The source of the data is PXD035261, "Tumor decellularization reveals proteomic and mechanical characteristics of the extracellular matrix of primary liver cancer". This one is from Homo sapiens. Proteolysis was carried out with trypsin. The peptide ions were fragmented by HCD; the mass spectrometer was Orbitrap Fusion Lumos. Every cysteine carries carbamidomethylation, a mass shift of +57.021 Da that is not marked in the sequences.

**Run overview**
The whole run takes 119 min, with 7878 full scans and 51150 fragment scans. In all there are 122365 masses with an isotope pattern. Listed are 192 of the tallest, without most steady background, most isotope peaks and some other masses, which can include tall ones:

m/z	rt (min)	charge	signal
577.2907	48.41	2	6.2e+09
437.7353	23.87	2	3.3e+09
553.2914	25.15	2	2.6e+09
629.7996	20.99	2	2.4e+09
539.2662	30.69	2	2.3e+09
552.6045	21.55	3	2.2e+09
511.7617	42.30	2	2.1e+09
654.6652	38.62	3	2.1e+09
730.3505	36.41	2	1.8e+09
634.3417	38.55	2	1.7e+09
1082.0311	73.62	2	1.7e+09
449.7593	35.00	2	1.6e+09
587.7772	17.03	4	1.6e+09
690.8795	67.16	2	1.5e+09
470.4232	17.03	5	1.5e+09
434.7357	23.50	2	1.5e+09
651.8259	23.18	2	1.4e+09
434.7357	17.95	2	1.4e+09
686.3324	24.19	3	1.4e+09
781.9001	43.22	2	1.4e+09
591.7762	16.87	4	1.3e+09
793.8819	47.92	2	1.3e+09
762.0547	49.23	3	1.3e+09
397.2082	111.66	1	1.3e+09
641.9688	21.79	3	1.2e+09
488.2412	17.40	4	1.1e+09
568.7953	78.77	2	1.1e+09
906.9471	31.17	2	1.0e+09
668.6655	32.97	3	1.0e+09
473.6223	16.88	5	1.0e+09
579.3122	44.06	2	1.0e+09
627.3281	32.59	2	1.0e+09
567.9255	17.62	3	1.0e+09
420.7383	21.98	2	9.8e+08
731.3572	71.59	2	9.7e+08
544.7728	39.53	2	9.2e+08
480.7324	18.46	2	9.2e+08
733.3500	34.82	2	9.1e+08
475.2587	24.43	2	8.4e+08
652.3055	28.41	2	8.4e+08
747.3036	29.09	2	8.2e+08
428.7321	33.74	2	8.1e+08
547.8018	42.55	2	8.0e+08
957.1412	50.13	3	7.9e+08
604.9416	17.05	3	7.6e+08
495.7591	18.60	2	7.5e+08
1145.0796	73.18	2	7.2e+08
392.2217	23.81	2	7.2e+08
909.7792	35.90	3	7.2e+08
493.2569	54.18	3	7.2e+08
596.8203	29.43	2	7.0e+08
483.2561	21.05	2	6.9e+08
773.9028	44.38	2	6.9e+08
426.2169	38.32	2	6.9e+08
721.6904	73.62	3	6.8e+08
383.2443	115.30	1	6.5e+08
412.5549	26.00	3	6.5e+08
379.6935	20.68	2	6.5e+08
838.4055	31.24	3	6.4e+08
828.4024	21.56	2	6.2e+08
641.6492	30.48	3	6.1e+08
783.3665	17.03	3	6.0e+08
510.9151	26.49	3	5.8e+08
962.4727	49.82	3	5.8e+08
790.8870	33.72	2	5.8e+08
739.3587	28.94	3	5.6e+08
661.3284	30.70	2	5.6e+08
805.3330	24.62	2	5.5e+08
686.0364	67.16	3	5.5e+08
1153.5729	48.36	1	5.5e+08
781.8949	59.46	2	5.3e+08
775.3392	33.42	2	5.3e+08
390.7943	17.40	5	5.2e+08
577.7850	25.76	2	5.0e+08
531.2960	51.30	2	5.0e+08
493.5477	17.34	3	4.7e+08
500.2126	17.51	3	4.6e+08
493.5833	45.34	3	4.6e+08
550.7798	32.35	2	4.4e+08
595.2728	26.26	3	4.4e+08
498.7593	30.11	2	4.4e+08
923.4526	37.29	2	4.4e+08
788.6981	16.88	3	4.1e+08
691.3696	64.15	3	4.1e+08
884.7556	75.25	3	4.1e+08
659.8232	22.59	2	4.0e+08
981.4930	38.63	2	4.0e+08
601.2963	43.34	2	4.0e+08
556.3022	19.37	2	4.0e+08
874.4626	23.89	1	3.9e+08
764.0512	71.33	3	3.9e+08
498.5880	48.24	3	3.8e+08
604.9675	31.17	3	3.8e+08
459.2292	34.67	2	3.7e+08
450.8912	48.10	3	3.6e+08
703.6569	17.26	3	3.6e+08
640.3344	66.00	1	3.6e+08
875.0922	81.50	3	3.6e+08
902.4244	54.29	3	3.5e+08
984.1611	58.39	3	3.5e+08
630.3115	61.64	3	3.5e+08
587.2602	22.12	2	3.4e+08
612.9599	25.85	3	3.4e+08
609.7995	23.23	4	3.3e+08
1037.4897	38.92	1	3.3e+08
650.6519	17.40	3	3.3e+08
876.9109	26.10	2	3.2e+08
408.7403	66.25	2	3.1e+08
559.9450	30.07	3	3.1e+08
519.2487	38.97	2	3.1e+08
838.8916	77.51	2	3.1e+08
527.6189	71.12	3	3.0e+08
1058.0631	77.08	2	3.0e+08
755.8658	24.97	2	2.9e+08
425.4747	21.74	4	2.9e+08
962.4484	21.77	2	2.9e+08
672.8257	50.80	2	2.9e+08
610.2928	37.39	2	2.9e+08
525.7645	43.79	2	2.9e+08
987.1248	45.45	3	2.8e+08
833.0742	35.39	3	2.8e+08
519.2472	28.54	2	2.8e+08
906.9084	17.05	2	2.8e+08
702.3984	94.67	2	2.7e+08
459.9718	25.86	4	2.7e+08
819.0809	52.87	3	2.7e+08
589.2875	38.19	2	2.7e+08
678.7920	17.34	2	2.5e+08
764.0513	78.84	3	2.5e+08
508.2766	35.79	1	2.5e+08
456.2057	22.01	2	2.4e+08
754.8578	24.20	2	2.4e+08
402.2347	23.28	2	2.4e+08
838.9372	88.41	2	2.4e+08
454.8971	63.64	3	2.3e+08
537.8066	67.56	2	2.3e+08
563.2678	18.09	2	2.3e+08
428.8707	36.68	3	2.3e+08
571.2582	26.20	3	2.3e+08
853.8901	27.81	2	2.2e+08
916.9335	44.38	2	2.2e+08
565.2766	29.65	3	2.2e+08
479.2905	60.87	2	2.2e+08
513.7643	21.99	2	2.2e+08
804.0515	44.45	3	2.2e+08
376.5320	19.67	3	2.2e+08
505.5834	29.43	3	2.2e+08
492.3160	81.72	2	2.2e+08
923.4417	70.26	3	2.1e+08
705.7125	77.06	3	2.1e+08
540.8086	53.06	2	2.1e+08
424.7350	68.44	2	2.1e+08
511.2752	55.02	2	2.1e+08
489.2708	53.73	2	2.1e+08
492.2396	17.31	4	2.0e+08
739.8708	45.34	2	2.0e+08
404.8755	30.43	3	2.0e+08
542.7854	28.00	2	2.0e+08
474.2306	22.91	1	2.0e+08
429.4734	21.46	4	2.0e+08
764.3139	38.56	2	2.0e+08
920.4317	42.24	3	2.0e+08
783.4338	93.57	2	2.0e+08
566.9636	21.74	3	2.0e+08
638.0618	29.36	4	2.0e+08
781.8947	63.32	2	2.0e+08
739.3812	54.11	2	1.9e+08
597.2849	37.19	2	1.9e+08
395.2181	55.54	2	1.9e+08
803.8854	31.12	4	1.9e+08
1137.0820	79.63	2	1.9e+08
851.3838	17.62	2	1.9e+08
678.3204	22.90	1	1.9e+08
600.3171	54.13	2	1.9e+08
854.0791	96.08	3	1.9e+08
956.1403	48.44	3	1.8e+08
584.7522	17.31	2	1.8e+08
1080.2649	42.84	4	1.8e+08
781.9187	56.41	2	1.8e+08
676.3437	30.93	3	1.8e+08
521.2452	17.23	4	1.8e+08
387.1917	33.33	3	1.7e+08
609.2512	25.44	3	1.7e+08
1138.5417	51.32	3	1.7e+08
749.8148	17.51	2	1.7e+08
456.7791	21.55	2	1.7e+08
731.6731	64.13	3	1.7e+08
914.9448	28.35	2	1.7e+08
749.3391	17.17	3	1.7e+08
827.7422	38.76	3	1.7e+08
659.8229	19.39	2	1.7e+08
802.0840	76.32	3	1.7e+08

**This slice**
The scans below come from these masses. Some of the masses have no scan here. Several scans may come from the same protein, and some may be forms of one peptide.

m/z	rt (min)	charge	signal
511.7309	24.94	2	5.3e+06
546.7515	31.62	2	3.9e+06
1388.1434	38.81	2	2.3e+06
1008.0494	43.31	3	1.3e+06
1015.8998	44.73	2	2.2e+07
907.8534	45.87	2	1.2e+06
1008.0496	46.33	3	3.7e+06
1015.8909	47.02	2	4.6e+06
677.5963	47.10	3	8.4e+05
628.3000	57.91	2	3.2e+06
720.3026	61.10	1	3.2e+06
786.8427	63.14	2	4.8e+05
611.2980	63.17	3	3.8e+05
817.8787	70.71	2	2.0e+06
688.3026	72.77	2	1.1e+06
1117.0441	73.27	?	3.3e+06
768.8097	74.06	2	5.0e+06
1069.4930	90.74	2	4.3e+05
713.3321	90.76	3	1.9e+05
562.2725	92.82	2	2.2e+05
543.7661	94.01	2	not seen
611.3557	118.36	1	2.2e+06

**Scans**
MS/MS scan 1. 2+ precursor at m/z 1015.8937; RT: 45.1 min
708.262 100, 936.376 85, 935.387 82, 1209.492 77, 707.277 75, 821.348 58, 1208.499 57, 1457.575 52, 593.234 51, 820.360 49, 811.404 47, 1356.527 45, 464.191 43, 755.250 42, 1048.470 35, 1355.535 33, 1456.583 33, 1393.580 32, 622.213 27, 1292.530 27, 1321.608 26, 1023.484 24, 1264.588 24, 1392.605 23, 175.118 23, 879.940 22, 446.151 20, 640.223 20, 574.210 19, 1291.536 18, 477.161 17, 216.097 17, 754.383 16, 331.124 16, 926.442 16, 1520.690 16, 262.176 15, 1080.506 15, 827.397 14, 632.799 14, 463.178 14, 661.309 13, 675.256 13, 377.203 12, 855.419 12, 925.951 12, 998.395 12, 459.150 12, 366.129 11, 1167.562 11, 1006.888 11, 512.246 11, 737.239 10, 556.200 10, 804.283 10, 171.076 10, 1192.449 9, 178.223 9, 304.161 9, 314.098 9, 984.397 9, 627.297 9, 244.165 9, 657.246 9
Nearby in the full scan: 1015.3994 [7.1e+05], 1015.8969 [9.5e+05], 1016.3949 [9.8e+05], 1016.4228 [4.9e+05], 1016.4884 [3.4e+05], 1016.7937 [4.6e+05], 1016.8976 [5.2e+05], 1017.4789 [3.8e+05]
Fragment annotation:
- y1 +R, 175.118
- y2 +E, 304.161
- y3 +C, 464.191
- y4 +E, 593.234
- y5 +N, 707.277
- y6 +I, 820.360
- y7 +D, 935.387
- y8 +L, 1048.470
- y9 +C, 1208.499
- y10 +M(+15.99), 1355.535
- y11 +T, 1456.583
- b2 +TN, 216.097
- b3 +D, 331.124
- b4 +D, 446.151
- b5 +Q, 574.210
- b6 +T, 675.256
- y10-CH4SO, 1291.536
- b3-NH3, 314.098
- b5-H2O, 556.200
- b6-H2O, 657.246
- b7-H2O, 804.283
- precursor-NH3^2, 1006.888
- y9+i, 1209.492
- y10-CH4SO+i, 1292.530
- y10+i, 1356.527
- y11+i, 1457.575
Peptide call: TNDDQTM(+15.99)CLDINECER selected as M+1
Confidence: 75%
Could also be: TNDDQTM(+15.99)CLDIN(+0.98)ECER [10%]
A deamidated peptide is hard to tell from a heavier isotope of the unmodified one.

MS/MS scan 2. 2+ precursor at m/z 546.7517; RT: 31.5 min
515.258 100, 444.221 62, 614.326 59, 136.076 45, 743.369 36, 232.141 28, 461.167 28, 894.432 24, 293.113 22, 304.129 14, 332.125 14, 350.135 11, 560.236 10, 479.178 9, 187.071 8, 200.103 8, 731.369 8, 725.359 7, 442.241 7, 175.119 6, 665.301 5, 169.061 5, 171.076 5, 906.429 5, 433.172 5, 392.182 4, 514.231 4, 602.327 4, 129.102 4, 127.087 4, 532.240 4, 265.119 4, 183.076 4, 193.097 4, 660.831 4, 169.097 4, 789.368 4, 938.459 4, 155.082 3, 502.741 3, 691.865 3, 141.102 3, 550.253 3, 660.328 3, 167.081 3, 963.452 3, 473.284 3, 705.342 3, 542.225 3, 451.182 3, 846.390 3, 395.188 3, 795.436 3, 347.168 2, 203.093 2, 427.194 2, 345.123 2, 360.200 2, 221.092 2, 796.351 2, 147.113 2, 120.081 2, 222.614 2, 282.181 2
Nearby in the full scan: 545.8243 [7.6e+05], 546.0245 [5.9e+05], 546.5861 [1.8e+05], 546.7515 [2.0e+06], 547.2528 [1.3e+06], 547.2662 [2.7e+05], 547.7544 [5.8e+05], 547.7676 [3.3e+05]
Fragment annotation:
- y1 +R, 175.119
- y2 +G, 232.141
- y3 +D, 347.168
- y4 +P, 444.221
- y5 +A, 515.258
- y6 +V, 614.326
- y7 +E, 743.369
- y8 +Y, 906.429
- y9 +G, 963.452
- b2 +EG, 187.071
- b3 +Y, 350.135
- b4 +E, 479.178
- y4-NH3, 427.194
- y7-H2O, 725.359
- b2-H2O, 169.061
- b3-H2O, 332.125
- b4-H2O, 461.167
- b5-H2O, 560.236
- a4, 451.182
- internal-AP-CO, 141.102
- internal-AP, 169.097
- internal-GY-CO, 193.097
- internal-GY, 221.092
- internal-YE-CO, 265.119
- internal-YE, 293.113
- internal-YEV, 392.182
- imm(Y), 136.076
Peptide call: EGYEVAPDGR
Confidence: 99%

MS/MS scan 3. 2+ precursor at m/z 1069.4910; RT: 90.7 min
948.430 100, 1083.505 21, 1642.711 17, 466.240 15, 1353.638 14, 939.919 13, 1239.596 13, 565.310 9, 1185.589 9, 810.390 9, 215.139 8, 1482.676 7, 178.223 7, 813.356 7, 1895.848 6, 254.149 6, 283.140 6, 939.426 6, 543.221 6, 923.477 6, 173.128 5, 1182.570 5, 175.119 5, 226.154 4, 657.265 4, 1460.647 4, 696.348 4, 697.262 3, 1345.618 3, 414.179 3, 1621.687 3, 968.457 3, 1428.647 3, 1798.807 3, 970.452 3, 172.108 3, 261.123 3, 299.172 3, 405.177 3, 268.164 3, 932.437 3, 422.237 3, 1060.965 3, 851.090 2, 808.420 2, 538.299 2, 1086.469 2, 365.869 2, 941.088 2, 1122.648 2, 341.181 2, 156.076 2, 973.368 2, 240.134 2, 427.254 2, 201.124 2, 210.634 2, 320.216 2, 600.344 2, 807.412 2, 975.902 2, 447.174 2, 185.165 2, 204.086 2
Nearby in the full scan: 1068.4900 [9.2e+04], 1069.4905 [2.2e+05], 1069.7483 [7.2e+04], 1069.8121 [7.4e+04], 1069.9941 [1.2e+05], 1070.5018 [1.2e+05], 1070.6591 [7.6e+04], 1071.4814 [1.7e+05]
Fragment annotation:
- y1 +R, 175.119
- y4 +GSF, 466.240
- y5 +V, 565.310
- y6 +M, 696.348
- y7 +N, 810.390
- y8 +I, 923.477
- y9 +C, 1083.505
- y10 +V, 1182.570
- y11 +G, 1239.596
- y12 +N, 1353.638
- y13 +E, 1482.676
- y14 +C, 1642.711
- y16 +GV, 1798.807
- y17 +P, 1895.848
- y17^2, 948.430
- y17-H2O^2, 939.426
- y17-NH3^2, 939.919
- a2, 215.139
- internal-PGV, 254.149
- internal-IPG, 268.164
- internal-PGVC, 414.179
- internal-PGVCE, 543.221
- internal-PGVCEN, 657.265
Peptide call: EIPGVCENGVCINMVGSFR
Confidence: 99%

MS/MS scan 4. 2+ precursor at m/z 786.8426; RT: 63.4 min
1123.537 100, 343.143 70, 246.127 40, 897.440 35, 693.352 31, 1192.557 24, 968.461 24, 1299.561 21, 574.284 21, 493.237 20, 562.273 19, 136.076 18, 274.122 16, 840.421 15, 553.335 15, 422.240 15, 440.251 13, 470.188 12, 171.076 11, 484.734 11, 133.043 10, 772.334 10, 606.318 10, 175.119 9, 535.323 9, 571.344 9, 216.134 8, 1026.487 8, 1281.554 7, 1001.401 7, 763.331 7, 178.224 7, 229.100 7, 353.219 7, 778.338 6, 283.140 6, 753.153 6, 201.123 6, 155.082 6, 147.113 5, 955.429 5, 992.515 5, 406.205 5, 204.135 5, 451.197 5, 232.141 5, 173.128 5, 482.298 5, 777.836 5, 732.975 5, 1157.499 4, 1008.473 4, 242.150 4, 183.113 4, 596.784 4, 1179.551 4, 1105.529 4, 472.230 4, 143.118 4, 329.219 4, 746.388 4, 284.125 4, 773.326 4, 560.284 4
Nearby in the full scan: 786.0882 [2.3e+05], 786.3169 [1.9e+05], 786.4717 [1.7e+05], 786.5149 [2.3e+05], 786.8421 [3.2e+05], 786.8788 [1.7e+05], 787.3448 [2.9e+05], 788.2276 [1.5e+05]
Fragment annotation:
- y1 +R, 175.119
- y2 +G, 232.141
- y4 +SS, 406.205
- y5 +S, 493.237
- y6 +L, 606.318
- y7 +S, 693.352
- y8 +F, 840.421
- y9 +G, 897.440
- y10 +E, 1026.487
- y12 +CP(+15.99), 1299.561
- b2 +CL, 274.122
- y10-H2O, 1008.473
- y12-H2O, 1281.554
- a1, 133.043
- a2, 246.127
- precursor-H2O^2, 777.836
- precursor-H2O^2+i, 778.338
Peptide call: CLCP(+15.99)EGFSLSSSGR
Confidence: 55%

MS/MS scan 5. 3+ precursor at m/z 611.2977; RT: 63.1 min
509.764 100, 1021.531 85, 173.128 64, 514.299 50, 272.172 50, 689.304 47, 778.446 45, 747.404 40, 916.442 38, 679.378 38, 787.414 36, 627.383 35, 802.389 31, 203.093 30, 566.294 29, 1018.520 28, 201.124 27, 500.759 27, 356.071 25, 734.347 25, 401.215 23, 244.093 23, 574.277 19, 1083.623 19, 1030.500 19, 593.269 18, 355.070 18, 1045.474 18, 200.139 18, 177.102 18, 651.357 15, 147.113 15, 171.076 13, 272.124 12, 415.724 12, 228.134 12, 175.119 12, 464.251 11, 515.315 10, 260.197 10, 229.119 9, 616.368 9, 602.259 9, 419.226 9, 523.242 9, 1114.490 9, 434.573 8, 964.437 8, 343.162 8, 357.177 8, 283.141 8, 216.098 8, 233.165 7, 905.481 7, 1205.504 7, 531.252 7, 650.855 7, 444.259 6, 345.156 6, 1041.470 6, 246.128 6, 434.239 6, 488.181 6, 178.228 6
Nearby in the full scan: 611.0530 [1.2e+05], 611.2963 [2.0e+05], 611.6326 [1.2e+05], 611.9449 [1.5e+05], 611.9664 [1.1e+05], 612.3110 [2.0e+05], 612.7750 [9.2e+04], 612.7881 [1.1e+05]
Fragment annotation:
- y1 +R, 175.119
- y2 +P, 272.172
- y3 +E, 401.215
- y4 +L, 514.299
- y5 +L, 627.383
- y6 +C, 787.414
- y8 +NE, 1030.500
- b5, 574.277
- b6 +D, 689.304
- b6^2, 345.156
- b7 +I, 802.389
- b9 +NE, 1045.474
- b9^2, 523.242
- b10 +C, 1205.504
- precursor^2, 916.442
- internal-DIN, 343.162
- internal-INE, 357.177
Peptide call: GRTCVDINECLLEPR
Confidence: 99%

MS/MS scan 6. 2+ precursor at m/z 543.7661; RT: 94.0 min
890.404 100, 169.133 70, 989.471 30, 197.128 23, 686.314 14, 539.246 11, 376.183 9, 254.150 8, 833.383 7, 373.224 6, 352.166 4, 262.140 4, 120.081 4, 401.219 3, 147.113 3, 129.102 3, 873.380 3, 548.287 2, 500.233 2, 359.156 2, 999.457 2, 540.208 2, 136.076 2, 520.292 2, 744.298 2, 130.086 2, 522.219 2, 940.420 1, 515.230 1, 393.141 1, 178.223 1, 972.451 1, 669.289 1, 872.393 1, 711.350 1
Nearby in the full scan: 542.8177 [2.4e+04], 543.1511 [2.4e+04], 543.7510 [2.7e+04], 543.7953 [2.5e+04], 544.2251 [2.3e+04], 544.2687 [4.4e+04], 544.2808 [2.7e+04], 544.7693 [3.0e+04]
Fragment annotation:
- y1 +K, 147.113
- y2 +D, 262.140
- y3 +N, 376.183
- y4 +Y, 539.246
- y5 +F, 686.314
- y6 +F, 833.383
- y7 +G, 890.404
- y8 +V, 989.471
- b2 +PV, 197.128
- b3 +G, 254.150
- b4 +F, 401.219
- b5 +F, 548.287
- b6 +Y, 711.350
- b8 +ND, 940.420
- y1-H2O, 129.102
- y1-NH3, 130.086
- y3-NH3, 359.156
- y4-NH3, 522.219
- y5-NH3, 669.289
- y7-H2O, 872.393
- y7-NH3, 873.380
- y8-NH3, 972.451
- a2, 169.133
- a4, 373.224
- a5, 520.292
- internal-GFF, 352.166
- internal-YND, 393.141
- internal-GFFY, 515.230
- internal-FYND, 540.208
- imm(F), 120.081
- imm(Y), 136.076
Peptide call: PVGFFYNDK
Confidence: 99%

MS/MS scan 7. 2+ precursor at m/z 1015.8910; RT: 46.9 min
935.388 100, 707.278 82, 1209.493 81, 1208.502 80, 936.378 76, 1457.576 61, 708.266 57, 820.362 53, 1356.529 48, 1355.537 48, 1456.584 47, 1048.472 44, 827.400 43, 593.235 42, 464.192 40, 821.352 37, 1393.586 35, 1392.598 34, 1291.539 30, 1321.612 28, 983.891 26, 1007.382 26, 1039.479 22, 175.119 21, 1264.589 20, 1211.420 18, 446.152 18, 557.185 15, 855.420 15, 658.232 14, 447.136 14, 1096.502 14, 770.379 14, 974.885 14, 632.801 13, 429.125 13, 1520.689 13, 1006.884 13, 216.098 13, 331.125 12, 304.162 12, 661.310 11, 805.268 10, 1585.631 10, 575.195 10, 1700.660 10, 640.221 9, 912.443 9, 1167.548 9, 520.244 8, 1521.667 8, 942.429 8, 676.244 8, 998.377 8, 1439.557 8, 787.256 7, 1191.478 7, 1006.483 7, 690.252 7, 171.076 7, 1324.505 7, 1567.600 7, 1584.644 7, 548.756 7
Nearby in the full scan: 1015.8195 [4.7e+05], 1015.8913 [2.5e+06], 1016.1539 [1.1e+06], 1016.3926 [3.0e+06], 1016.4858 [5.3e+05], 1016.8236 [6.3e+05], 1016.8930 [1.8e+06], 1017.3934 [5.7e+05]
Fragment annotation:
- y1 +R, 175.119
- y2 +E, 304.162
- y3 +C, 464.192
- y4 +E, 593.235
- y5 +N, 707.278
- y6 +I, 820.362
- y7 +D, 935.388
- y8 +L, 1048.472
- y9 +C, 1208.502
- y10 +M(+15.99), 1355.537
- y11 +T, 1456.584
- y12 +Q(+0.98), 1585.631
- y13 +D, 1700.660
- b2 +TN, 216.098
- b3 +D, 331.125
- b4 +D, 446.152
- b5 +Q(+0.98), 575.195
- b6 +T, 676.244
- b10, 1211.420
- b11 +I, 1324.505
- b13 +NE, 1567.600
- y5-NH3, 690.252
- y9-NH3, 1191.478
- y10-CH4SO, 1291.539
- y11-NH3, 1439.557
- b4-NH3, 429.125
- b5-H2O, 557.185
- b6-H2O, 658.232
- b7-H2O, 805.268
- precursor-CH4SO^2, 983.891
- precursor-H2O^2, 1006.884
- precursor-NH3^2, 1007.382
- y10+i, 1356.529
- y11+i, 1457.576
Peptide call: TNDDQ(+0.98)TM(+15.99)CLDINECER
Confidence: 85%

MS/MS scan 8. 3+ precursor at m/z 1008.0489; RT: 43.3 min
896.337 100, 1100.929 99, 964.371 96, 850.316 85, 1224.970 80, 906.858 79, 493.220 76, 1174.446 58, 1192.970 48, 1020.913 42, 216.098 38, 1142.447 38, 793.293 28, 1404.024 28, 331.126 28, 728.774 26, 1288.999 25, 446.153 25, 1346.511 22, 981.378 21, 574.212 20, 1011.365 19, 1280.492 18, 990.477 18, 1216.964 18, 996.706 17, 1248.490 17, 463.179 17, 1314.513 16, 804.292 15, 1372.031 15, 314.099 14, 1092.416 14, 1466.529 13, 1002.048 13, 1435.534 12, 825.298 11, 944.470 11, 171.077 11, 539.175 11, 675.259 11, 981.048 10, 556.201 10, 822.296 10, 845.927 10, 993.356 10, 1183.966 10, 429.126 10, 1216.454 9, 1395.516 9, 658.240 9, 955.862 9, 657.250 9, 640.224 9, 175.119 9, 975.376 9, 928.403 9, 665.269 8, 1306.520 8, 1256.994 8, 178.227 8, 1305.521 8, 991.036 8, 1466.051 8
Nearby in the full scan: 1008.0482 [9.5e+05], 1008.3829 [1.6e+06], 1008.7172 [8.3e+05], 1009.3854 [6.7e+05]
Compared with scan 7, this peptide measures about 991.36 Da heavier. Recurring here: that scan's b2, b3, b4 and y1.
Fragment annotation:
- y1 +R, 175.119
- y4 +GTC, 493.220
- y6 +GN(+0.98), 665.269
- y7 +C, 825.298
- y8 +A, 896.337
- y9 +D, 1011.365
- y12^2 +CER, 728.774
- y13^2 +E, 793.293
- y14^2 +N, 850.316
- y15^2 +I, 906.858
- y16^2 +D, 964.371
- y17^2 +L, 1020.913
- y18^2 +C, 1100.929
- y19^2 +M(+15.99), 1174.446
- y20^2 +T, 1224.970
- y21^2 +Q, 1288.999
- y22^2 +D, 1346.511
- y23^2 +D, 1404.024
- b2 +TN, 216.098
- b3 +D, 331.126
- b4 +D, 446.153
- b5 +Q, 574.212
- b6 +T, 675.259
- b7 +M(+15.99), 822.296
- y9-H2O, 993.356
- y16-NH3^2, 955.862
- y18-NH3^2, 1092.416
- y19-CH4SO^2, 1142.447
- y20-CH4SO^2, 1192.970
- y20-NH3^2, 1216.454
- y21-CH4SO^2, 1256.994
- y21-NH3^2, 1280.492
- y22-CH4SO^2, 1314.513
- y23-CH4SO^2, 1372.031
- y23-NH3^2, 1395.516
- b3-NH3, 314.099
- b4-NH3, 429.126
- b5-H2O, 556.201
- b6-H2O, 657.250
- b11-H2O, 1305.521
- precursor-H2O^3, 1002.048
- y20-NH3^2+i, 1216.964
- b11-H2O+i, 1306.520
Peptide call: TNDDQTM(+15.99)CLDINECERDACGN(+0.98)GTCR
Confidence: 98%

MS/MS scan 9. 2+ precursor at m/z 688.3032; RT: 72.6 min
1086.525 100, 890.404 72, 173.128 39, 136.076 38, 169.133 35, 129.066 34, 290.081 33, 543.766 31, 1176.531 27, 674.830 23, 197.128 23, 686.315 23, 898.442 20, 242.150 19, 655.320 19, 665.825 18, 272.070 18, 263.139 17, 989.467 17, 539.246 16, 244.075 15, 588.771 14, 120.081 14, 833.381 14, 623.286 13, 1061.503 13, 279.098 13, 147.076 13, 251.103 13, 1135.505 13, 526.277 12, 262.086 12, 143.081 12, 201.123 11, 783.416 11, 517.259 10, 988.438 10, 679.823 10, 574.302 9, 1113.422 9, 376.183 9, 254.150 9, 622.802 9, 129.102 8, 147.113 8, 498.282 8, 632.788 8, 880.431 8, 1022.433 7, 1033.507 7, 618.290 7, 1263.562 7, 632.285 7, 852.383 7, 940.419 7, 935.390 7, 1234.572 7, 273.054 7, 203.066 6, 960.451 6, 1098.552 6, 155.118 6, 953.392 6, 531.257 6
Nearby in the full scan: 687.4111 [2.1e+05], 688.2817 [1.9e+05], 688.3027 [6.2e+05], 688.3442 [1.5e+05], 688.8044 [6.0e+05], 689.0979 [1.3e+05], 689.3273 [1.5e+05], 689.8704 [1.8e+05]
Relative to scan 6, this peptide measures about 289.07 Da heavier. The peaks in common include that scan's y1, y3, y4, y5, y6, y7 and y8.
Fragment annotation:
- y1 +K, 147.113
- y3 +ND, 376.183
- y4 +Y, 539.246
- y5 +F, 686.315
- y6 +F, 833.381
- y7 +G, 890.404
- y8 +V, 989.467
- y9 +P, 1086.525
- y9^2, 543.766
- b2 +EC, 290.081
- y1-H2O, 129.102
- b2-H2O, 272.070
- a2, 262.086
- internal-PVG, 254.150
- imm(F), 120.081
- imm(Y), 136.076
Peptide call: ECPVGFFYNDK
Confidence: 99%

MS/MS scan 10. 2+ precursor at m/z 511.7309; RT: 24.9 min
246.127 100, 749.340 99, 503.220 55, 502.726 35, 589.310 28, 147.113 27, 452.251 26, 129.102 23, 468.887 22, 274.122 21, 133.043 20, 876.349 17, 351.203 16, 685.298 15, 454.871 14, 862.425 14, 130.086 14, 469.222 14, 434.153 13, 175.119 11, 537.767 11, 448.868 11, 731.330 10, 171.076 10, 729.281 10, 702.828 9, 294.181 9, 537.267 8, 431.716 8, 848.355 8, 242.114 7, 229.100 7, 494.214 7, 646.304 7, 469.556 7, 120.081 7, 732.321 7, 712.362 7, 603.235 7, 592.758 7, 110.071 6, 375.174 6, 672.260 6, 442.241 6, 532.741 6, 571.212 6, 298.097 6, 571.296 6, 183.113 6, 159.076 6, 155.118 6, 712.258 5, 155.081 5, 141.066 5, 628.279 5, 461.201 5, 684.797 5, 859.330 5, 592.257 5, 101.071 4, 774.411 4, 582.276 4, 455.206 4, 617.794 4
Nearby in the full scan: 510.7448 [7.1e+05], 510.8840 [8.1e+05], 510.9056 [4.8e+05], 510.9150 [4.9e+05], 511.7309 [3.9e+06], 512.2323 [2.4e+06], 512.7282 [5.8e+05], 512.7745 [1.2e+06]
Fragment annotation:
- y1 +K, 147.113
- y2 +F, 294.181
- y3 +G, 351.203
- y4 +T, 452.251
- y5 +H, 589.310
- y6 +C, 749.340
- y6^2, 375.174
- y7 +L, 862.425
- y7^2, 431.716
- b2 +CL, 274.122
- b3 +C, 434.153
- b4 +H, 571.212
- b5 +T, 672.260
- b6 +G, 729.281
- b7 +F, 876.349
- y1-H2O, 129.102
- y1-NH3, 130.086
- y5-H2O, 571.296
- y6-H2O, 731.330
- y6-NH3, 732.321
- a1, 133.043
- a2, 246.127
- a7, 848.355
- precursor-H2O^2, 502.726
- precursor-NH3^2, 503.220
- internal-TG-H2O, 141.066
- internal-TG, 159.076
- internal-CH, 298.097
- imm(H), 110.071
- imm(F), 120.081
Peptide call: CLCHTGFK
Confidence: 99%

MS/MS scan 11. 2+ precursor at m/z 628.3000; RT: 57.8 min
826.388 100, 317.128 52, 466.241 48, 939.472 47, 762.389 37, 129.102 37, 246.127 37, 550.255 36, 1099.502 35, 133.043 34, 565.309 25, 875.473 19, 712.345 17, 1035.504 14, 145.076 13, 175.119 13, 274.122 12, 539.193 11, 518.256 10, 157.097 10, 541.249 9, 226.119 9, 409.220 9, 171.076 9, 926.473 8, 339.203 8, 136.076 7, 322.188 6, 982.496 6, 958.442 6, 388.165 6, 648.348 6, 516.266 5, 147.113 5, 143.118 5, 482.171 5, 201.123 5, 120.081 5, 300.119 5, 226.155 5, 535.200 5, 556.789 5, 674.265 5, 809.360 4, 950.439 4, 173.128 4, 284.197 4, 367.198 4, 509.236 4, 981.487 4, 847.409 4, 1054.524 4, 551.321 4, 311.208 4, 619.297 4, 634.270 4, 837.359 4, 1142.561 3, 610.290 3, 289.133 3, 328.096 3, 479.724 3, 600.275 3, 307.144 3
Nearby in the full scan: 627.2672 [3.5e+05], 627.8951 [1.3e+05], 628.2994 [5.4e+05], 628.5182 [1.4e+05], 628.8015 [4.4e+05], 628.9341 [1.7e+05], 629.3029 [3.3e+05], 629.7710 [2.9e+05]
Relative to scan 3, the neutral mass is about 882.38 Da lighter. Recurring here: that scan's y1, y4 and y5.
Fragment annotation:
- y1 +R, 175.119
- y2 +F, 322.188
- y3 +S, 409.220
- y4 +G, 466.241
- y5 +V, 565.309
- y6 +M(+15.99), 712.345
- y7 +N, 826.388
- y8 +I, 939.472
- y9 +C, 1099.502
- y9^2, 550.255
- b2 +GV, 157.097
- b3 +C, 317.128
- y6-CH4SO, 648.348
- y7-CH4SO, 762.389
- y7-NH3, 809.360
- y8-CH4SO, 875.473
- y9-CH4SO, 1035.504
- y9-CH4SO^2, 518.256
- y9-H2O^2, 541.249
- b6-NH3, 674.265
- a2, 129.102
- a3, 289.133
- precursor-H2O^2, 619.297
- internal-CI-CO, 246.127
- internal-CI, 274.122
- internal-CIN, 388.165
- internal-CINM(+15.99), 535.200
- imm(F), 120.081
- imm(C(cam)), 133.043
Peptide call: GVCINM(+15.99)VGSFR
Confidence: 99%

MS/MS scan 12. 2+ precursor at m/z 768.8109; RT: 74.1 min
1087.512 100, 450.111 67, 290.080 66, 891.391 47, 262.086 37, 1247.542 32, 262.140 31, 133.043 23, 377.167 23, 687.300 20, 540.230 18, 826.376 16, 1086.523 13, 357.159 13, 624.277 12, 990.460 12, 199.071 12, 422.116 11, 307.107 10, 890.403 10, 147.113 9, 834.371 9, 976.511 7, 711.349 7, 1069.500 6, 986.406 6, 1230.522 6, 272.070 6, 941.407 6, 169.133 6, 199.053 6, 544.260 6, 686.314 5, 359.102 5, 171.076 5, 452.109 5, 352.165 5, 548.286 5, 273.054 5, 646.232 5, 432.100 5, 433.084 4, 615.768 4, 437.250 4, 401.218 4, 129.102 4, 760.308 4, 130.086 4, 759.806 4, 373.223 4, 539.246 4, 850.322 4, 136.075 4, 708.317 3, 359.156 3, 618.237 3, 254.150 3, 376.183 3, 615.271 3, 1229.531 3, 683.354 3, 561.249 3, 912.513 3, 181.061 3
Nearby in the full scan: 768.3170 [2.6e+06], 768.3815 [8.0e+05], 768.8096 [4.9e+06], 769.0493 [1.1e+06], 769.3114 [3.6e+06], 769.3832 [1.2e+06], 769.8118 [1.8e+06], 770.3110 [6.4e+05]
Compared with scan 9, this peptide measures about 161.02 Da heavier. Recurring here: that scan's y1. Shifted by that mass, divided by the ion's charge: that scan's y9 to 1247.542 (y10 here), y9^2 to 624.277 (y10^2 here).
Fragment annotation:
- y1 +K, 147.113
- y2 +D, 262.140
- y3 +N(+0.98), 377.167
- y4 +Y, 540.230
- y5 +F, 687.300
- y6 +F, 834.371
- y7 +G, 891.391
- y8 +V, 990.460
- y9 +P, 1087.512
- y9^2, 544.260
- y10 +C, 1247.542
- y10^2, 624.277
- b2 +CE, 290.080
- b3 +C, 450.111
- b5 +PV, 646.232
- b7 +GF, 850.322
- y1-H2O, 129.102
- y1-NH3, 130.086
- y3-H2O, 359.156
- y9-H2O, 1069.500
- y10-H2O, 1229.531
- y10-NH3, 1230.522
- y10-H2O^2, 615.271
- y10-NH3^2, 615.768
- b2-H2O, 272.070
- b3-H2O, 432.100
- a1, 133.043
- a2, 262.086
- a3, 422.116
- a5, 618.237
- precursor-H2O^2, 759.806
- internal-PVG, 254.150
- internal-GFF, 352.165
- internal-CPV, 357.159
- internal-PVGF, 401.218
- internal-PVGFF, 548.286
- internal-PVGFFY, 711.349
- imm(Y), 136.075
- precursor-H2O^2+i, 760.308
Peptide call: CECPVGFFYN(+0.98)DK
Confidence: 98%

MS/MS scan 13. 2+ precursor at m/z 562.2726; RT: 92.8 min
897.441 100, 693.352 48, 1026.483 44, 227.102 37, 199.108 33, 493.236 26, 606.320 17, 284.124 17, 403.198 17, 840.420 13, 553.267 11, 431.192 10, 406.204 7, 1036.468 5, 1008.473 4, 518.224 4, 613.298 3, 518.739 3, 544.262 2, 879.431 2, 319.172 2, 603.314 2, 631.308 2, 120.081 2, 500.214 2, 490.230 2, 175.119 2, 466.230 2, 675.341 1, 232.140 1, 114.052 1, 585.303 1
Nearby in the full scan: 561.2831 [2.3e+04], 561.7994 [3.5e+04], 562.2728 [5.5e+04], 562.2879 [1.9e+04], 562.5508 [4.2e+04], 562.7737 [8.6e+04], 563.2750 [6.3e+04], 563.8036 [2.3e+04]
Fragment annotation:
- y1 +R, 175.119
- y2 +G, 232.140
- y3 +S, 319.172
- y4 +S, 406.204
- y5 +S, 493.236
- y6 +L, 606.320
- y7 +S, 693.352
- y8 +F, 840.420
- y9 +G, 897.441
- y10 +E, 1026.483
- b2 +PE, 227.102
- b3 +G, 284.124
- b4 +F, 431.192
- b5 +S, 518.224
- b6 +L, 631.308
- y7-H2O, 675.341
- y9-H2O, 879.431
- y10-H2O, 1008.473
- b5-H2O, 500.214
- b6-H2O, 613.298
- a2, 199.108
- a4, 403.198
- a5, 490.230
- a6, 603.314
- precursor-H2O^2, 553.267
- imm(F), 120.081
Peptide call: PEGFSLSSSGR
Confidence: 99%

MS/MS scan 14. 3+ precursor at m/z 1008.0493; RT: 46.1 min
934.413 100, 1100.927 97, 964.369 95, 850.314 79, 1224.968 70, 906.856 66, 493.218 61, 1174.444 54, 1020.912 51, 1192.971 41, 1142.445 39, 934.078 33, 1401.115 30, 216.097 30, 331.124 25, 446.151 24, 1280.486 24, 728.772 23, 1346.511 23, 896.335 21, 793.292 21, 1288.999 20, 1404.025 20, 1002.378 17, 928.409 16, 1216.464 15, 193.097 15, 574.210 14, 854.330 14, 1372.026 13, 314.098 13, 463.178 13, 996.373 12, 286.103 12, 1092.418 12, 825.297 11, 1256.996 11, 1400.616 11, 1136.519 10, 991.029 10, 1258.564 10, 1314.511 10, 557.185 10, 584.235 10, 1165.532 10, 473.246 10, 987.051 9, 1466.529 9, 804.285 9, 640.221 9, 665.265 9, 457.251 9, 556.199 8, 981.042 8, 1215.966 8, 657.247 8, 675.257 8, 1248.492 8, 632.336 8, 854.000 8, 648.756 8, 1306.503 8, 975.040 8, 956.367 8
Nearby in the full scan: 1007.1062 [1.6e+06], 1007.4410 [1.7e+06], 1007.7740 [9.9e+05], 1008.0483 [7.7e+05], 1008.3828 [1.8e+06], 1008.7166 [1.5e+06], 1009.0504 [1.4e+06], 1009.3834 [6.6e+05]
The same precursor as scan 8, but 3 min later. Shared peaks include scan 8's y16^2, y17^2, y18^2, y19^2, y20^2, y21^2, y22^2 and y23^2.
Fragment annotation:
- y4, 493.218
- y6 +GN(+0.98), 665.265
- y7 +C, 825.297
- y8 +A, 896.335
- y10^2 +RD, 584.235
- y11^2 +E, 648.756
- y12^2 +C, 728.772
- y13^2 +E, 793.292
- y14^2 +N, 850.314
- y15^2 +I, 906.856
- y16^2 +D, 964.369
- y17^2 +L, 1020.912
- y18^2 +C, 1100.927
- y19^2 +M(+15.99), 1174.444
- y20^2 +T, 1224.968
- y21^2 +Q, 1288.999
- y22^2 +D, 1346.511
- y23^2 +D, 1404.025
- b2 +TN, 216.097
- b3 +D, 331.124
- b4 +D, 446.151
- b5 +Q, 574.210
- b6 +T, 675.257
- y18-NH3^2, 1092.418
- y19-CH4SO^2, 1142.445
- y20-CH4SO^2, 1192.971
- y20-H2O^2, 1215.966
- y20-NH3^2, 1216.464
- y21-CH4SO^2, 1256.996
- y21-NH3^2, 1280.486
- y22-CH4SO^2, 1314.511
- y23-CH4SO^2, 1372.026
- b3-NH3, 314.098
- b5-H2O, 556.199
- b5-NH3, 557.185
- b6-H2O, 657.247
- b7-H2O, 804.285
- b11-NH3, 1306.503
- precursor-NH3^3, 1002.378
Peptide call: TNDDQTM(+15.99)CLDINECERDACGN(+0.98)GTCR
Confidence: 98%

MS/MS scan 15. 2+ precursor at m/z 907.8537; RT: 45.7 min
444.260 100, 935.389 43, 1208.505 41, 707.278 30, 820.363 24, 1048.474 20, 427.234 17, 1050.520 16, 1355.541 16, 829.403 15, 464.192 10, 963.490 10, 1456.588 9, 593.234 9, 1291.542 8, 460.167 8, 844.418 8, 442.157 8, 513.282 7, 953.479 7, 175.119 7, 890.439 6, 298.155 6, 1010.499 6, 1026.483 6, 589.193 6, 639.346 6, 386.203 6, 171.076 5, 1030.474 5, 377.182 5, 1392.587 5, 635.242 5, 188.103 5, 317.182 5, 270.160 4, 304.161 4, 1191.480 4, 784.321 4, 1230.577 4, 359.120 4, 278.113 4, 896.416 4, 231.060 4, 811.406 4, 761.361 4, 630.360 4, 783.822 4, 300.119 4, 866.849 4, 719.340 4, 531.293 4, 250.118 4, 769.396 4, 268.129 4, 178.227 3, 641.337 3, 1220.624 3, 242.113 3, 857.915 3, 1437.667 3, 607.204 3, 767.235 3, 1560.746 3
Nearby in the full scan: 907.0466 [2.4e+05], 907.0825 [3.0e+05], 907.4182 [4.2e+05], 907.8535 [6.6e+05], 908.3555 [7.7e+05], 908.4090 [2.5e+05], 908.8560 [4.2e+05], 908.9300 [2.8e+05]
Against scan 7, this peptide measures about 216.07 Da lighter. Recurring here: that scan's y4, y5, y6, y7, y8, y9, y10 and y11. Moved by the same mass: scan 7's b5 to 359.120 (b3 here), b6 to 460.167 (b4 here).
Fragment annotation:
- y1 +R, 175.119
- y2 +E, 304.161
- y3 +C, 464.192
- y4 +E, 593.234
- y5 +N, 707.278
- y6 +I, 820.363
- y7 +D, 935.389
- y8 +L, 1048.474
- y9 +C, 1208.505
- y10 +M(+15.99), 1355.541
- y11 +T, 1456.588
- b2 +DD, 231.060
- b3 +Q, 359.120
- b4 +T, 460.167
- b5 +M(+15.99), 607.204
- b6 +C, 767.235
- y9-NH3, 1191.480
- y10-CH4SO, 1291.542
- y11-CH4SO, 1392.587
- y12-H2O^2, 783.822
- b4-H2O, 442.157
- b5-H2O, 589.193
- y12-H2O^2+i, 784.321
Peptide call: DDQTM(+15.99)CLDINECER
Confidence: 99%

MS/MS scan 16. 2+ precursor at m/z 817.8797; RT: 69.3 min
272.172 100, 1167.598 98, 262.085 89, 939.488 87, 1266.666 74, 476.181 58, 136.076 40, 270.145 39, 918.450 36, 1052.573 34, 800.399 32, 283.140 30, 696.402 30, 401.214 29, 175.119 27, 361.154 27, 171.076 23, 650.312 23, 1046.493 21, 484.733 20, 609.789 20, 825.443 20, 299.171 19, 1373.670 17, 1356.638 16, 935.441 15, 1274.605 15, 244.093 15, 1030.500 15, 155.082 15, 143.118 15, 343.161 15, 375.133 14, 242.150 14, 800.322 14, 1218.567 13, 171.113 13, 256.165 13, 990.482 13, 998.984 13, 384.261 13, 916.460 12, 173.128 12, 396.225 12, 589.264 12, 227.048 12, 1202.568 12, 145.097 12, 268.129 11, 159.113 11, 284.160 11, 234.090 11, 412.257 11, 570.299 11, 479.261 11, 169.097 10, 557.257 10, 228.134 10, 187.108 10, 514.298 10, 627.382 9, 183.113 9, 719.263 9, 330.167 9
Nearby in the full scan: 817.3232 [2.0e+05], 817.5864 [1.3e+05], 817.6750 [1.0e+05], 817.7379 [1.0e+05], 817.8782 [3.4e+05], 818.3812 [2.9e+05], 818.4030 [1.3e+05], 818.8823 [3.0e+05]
Fragment annotation: -
Peptide call: no reliable match

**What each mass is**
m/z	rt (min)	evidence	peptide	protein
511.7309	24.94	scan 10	CLCHTGFK	FBN1
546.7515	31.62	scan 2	EGYEVAPDGR	FBN1
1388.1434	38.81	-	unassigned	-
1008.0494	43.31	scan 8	TNDDQTM(+15.99)CLDINECERDACGN(+0.98)GTCR	FBN1
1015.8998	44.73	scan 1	TNDDQTM(+15.99)CLDINECER selected as M+1 (uncertain)	FBN1
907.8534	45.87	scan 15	DDQTM(+15.99)CLDINECER	FBN1
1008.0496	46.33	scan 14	TNDDQTM(+15.99)CLDINECERDACGN(+0.98)GTCR	FBN1
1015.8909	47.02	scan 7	TNDDQ(+0.98)TM(+15.99)CLDINECER	FBN1
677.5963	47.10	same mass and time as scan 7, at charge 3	TNDDQ(+0.98)TM(+15.99)CLDINECER	FBN1
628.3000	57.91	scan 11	GVCINM(+15.99)VGSFR	FBN1
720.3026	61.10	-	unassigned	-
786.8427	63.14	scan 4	CLCP(+15.99)EGFSLSSSGR (uncertain)	FBN1, if the peptide is right
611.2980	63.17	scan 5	GRTCVDINECLLEPR	FBN1
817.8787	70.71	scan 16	unassigned	-
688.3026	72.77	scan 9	ECPVGFFYNDK	FBN1
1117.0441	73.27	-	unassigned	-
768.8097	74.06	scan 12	CECPVGFFYN(+0.98)DK	FBN1
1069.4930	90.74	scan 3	EIPGVCENGVCINMVGSFR	FBN1
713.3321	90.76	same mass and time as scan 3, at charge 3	EIPGVCENGVCINMVGSFR	FBN1
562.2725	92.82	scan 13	PEGFSLSSSGR	FBN1
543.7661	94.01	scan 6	PVGFFYNDK	FBN1
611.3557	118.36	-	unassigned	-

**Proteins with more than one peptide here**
- Scans 1, 2, 3, 5, 6, 7, 8, 9, 10, 11, 12, 13, 14 and 15: 12 peptides of Fibrillin-1 (FBN1, P35555). These scans cover residues 1772-1802, 1874-1906, 1960-1982 and 2041-2051 of its 2871 residues. Scan 4 may belong here too.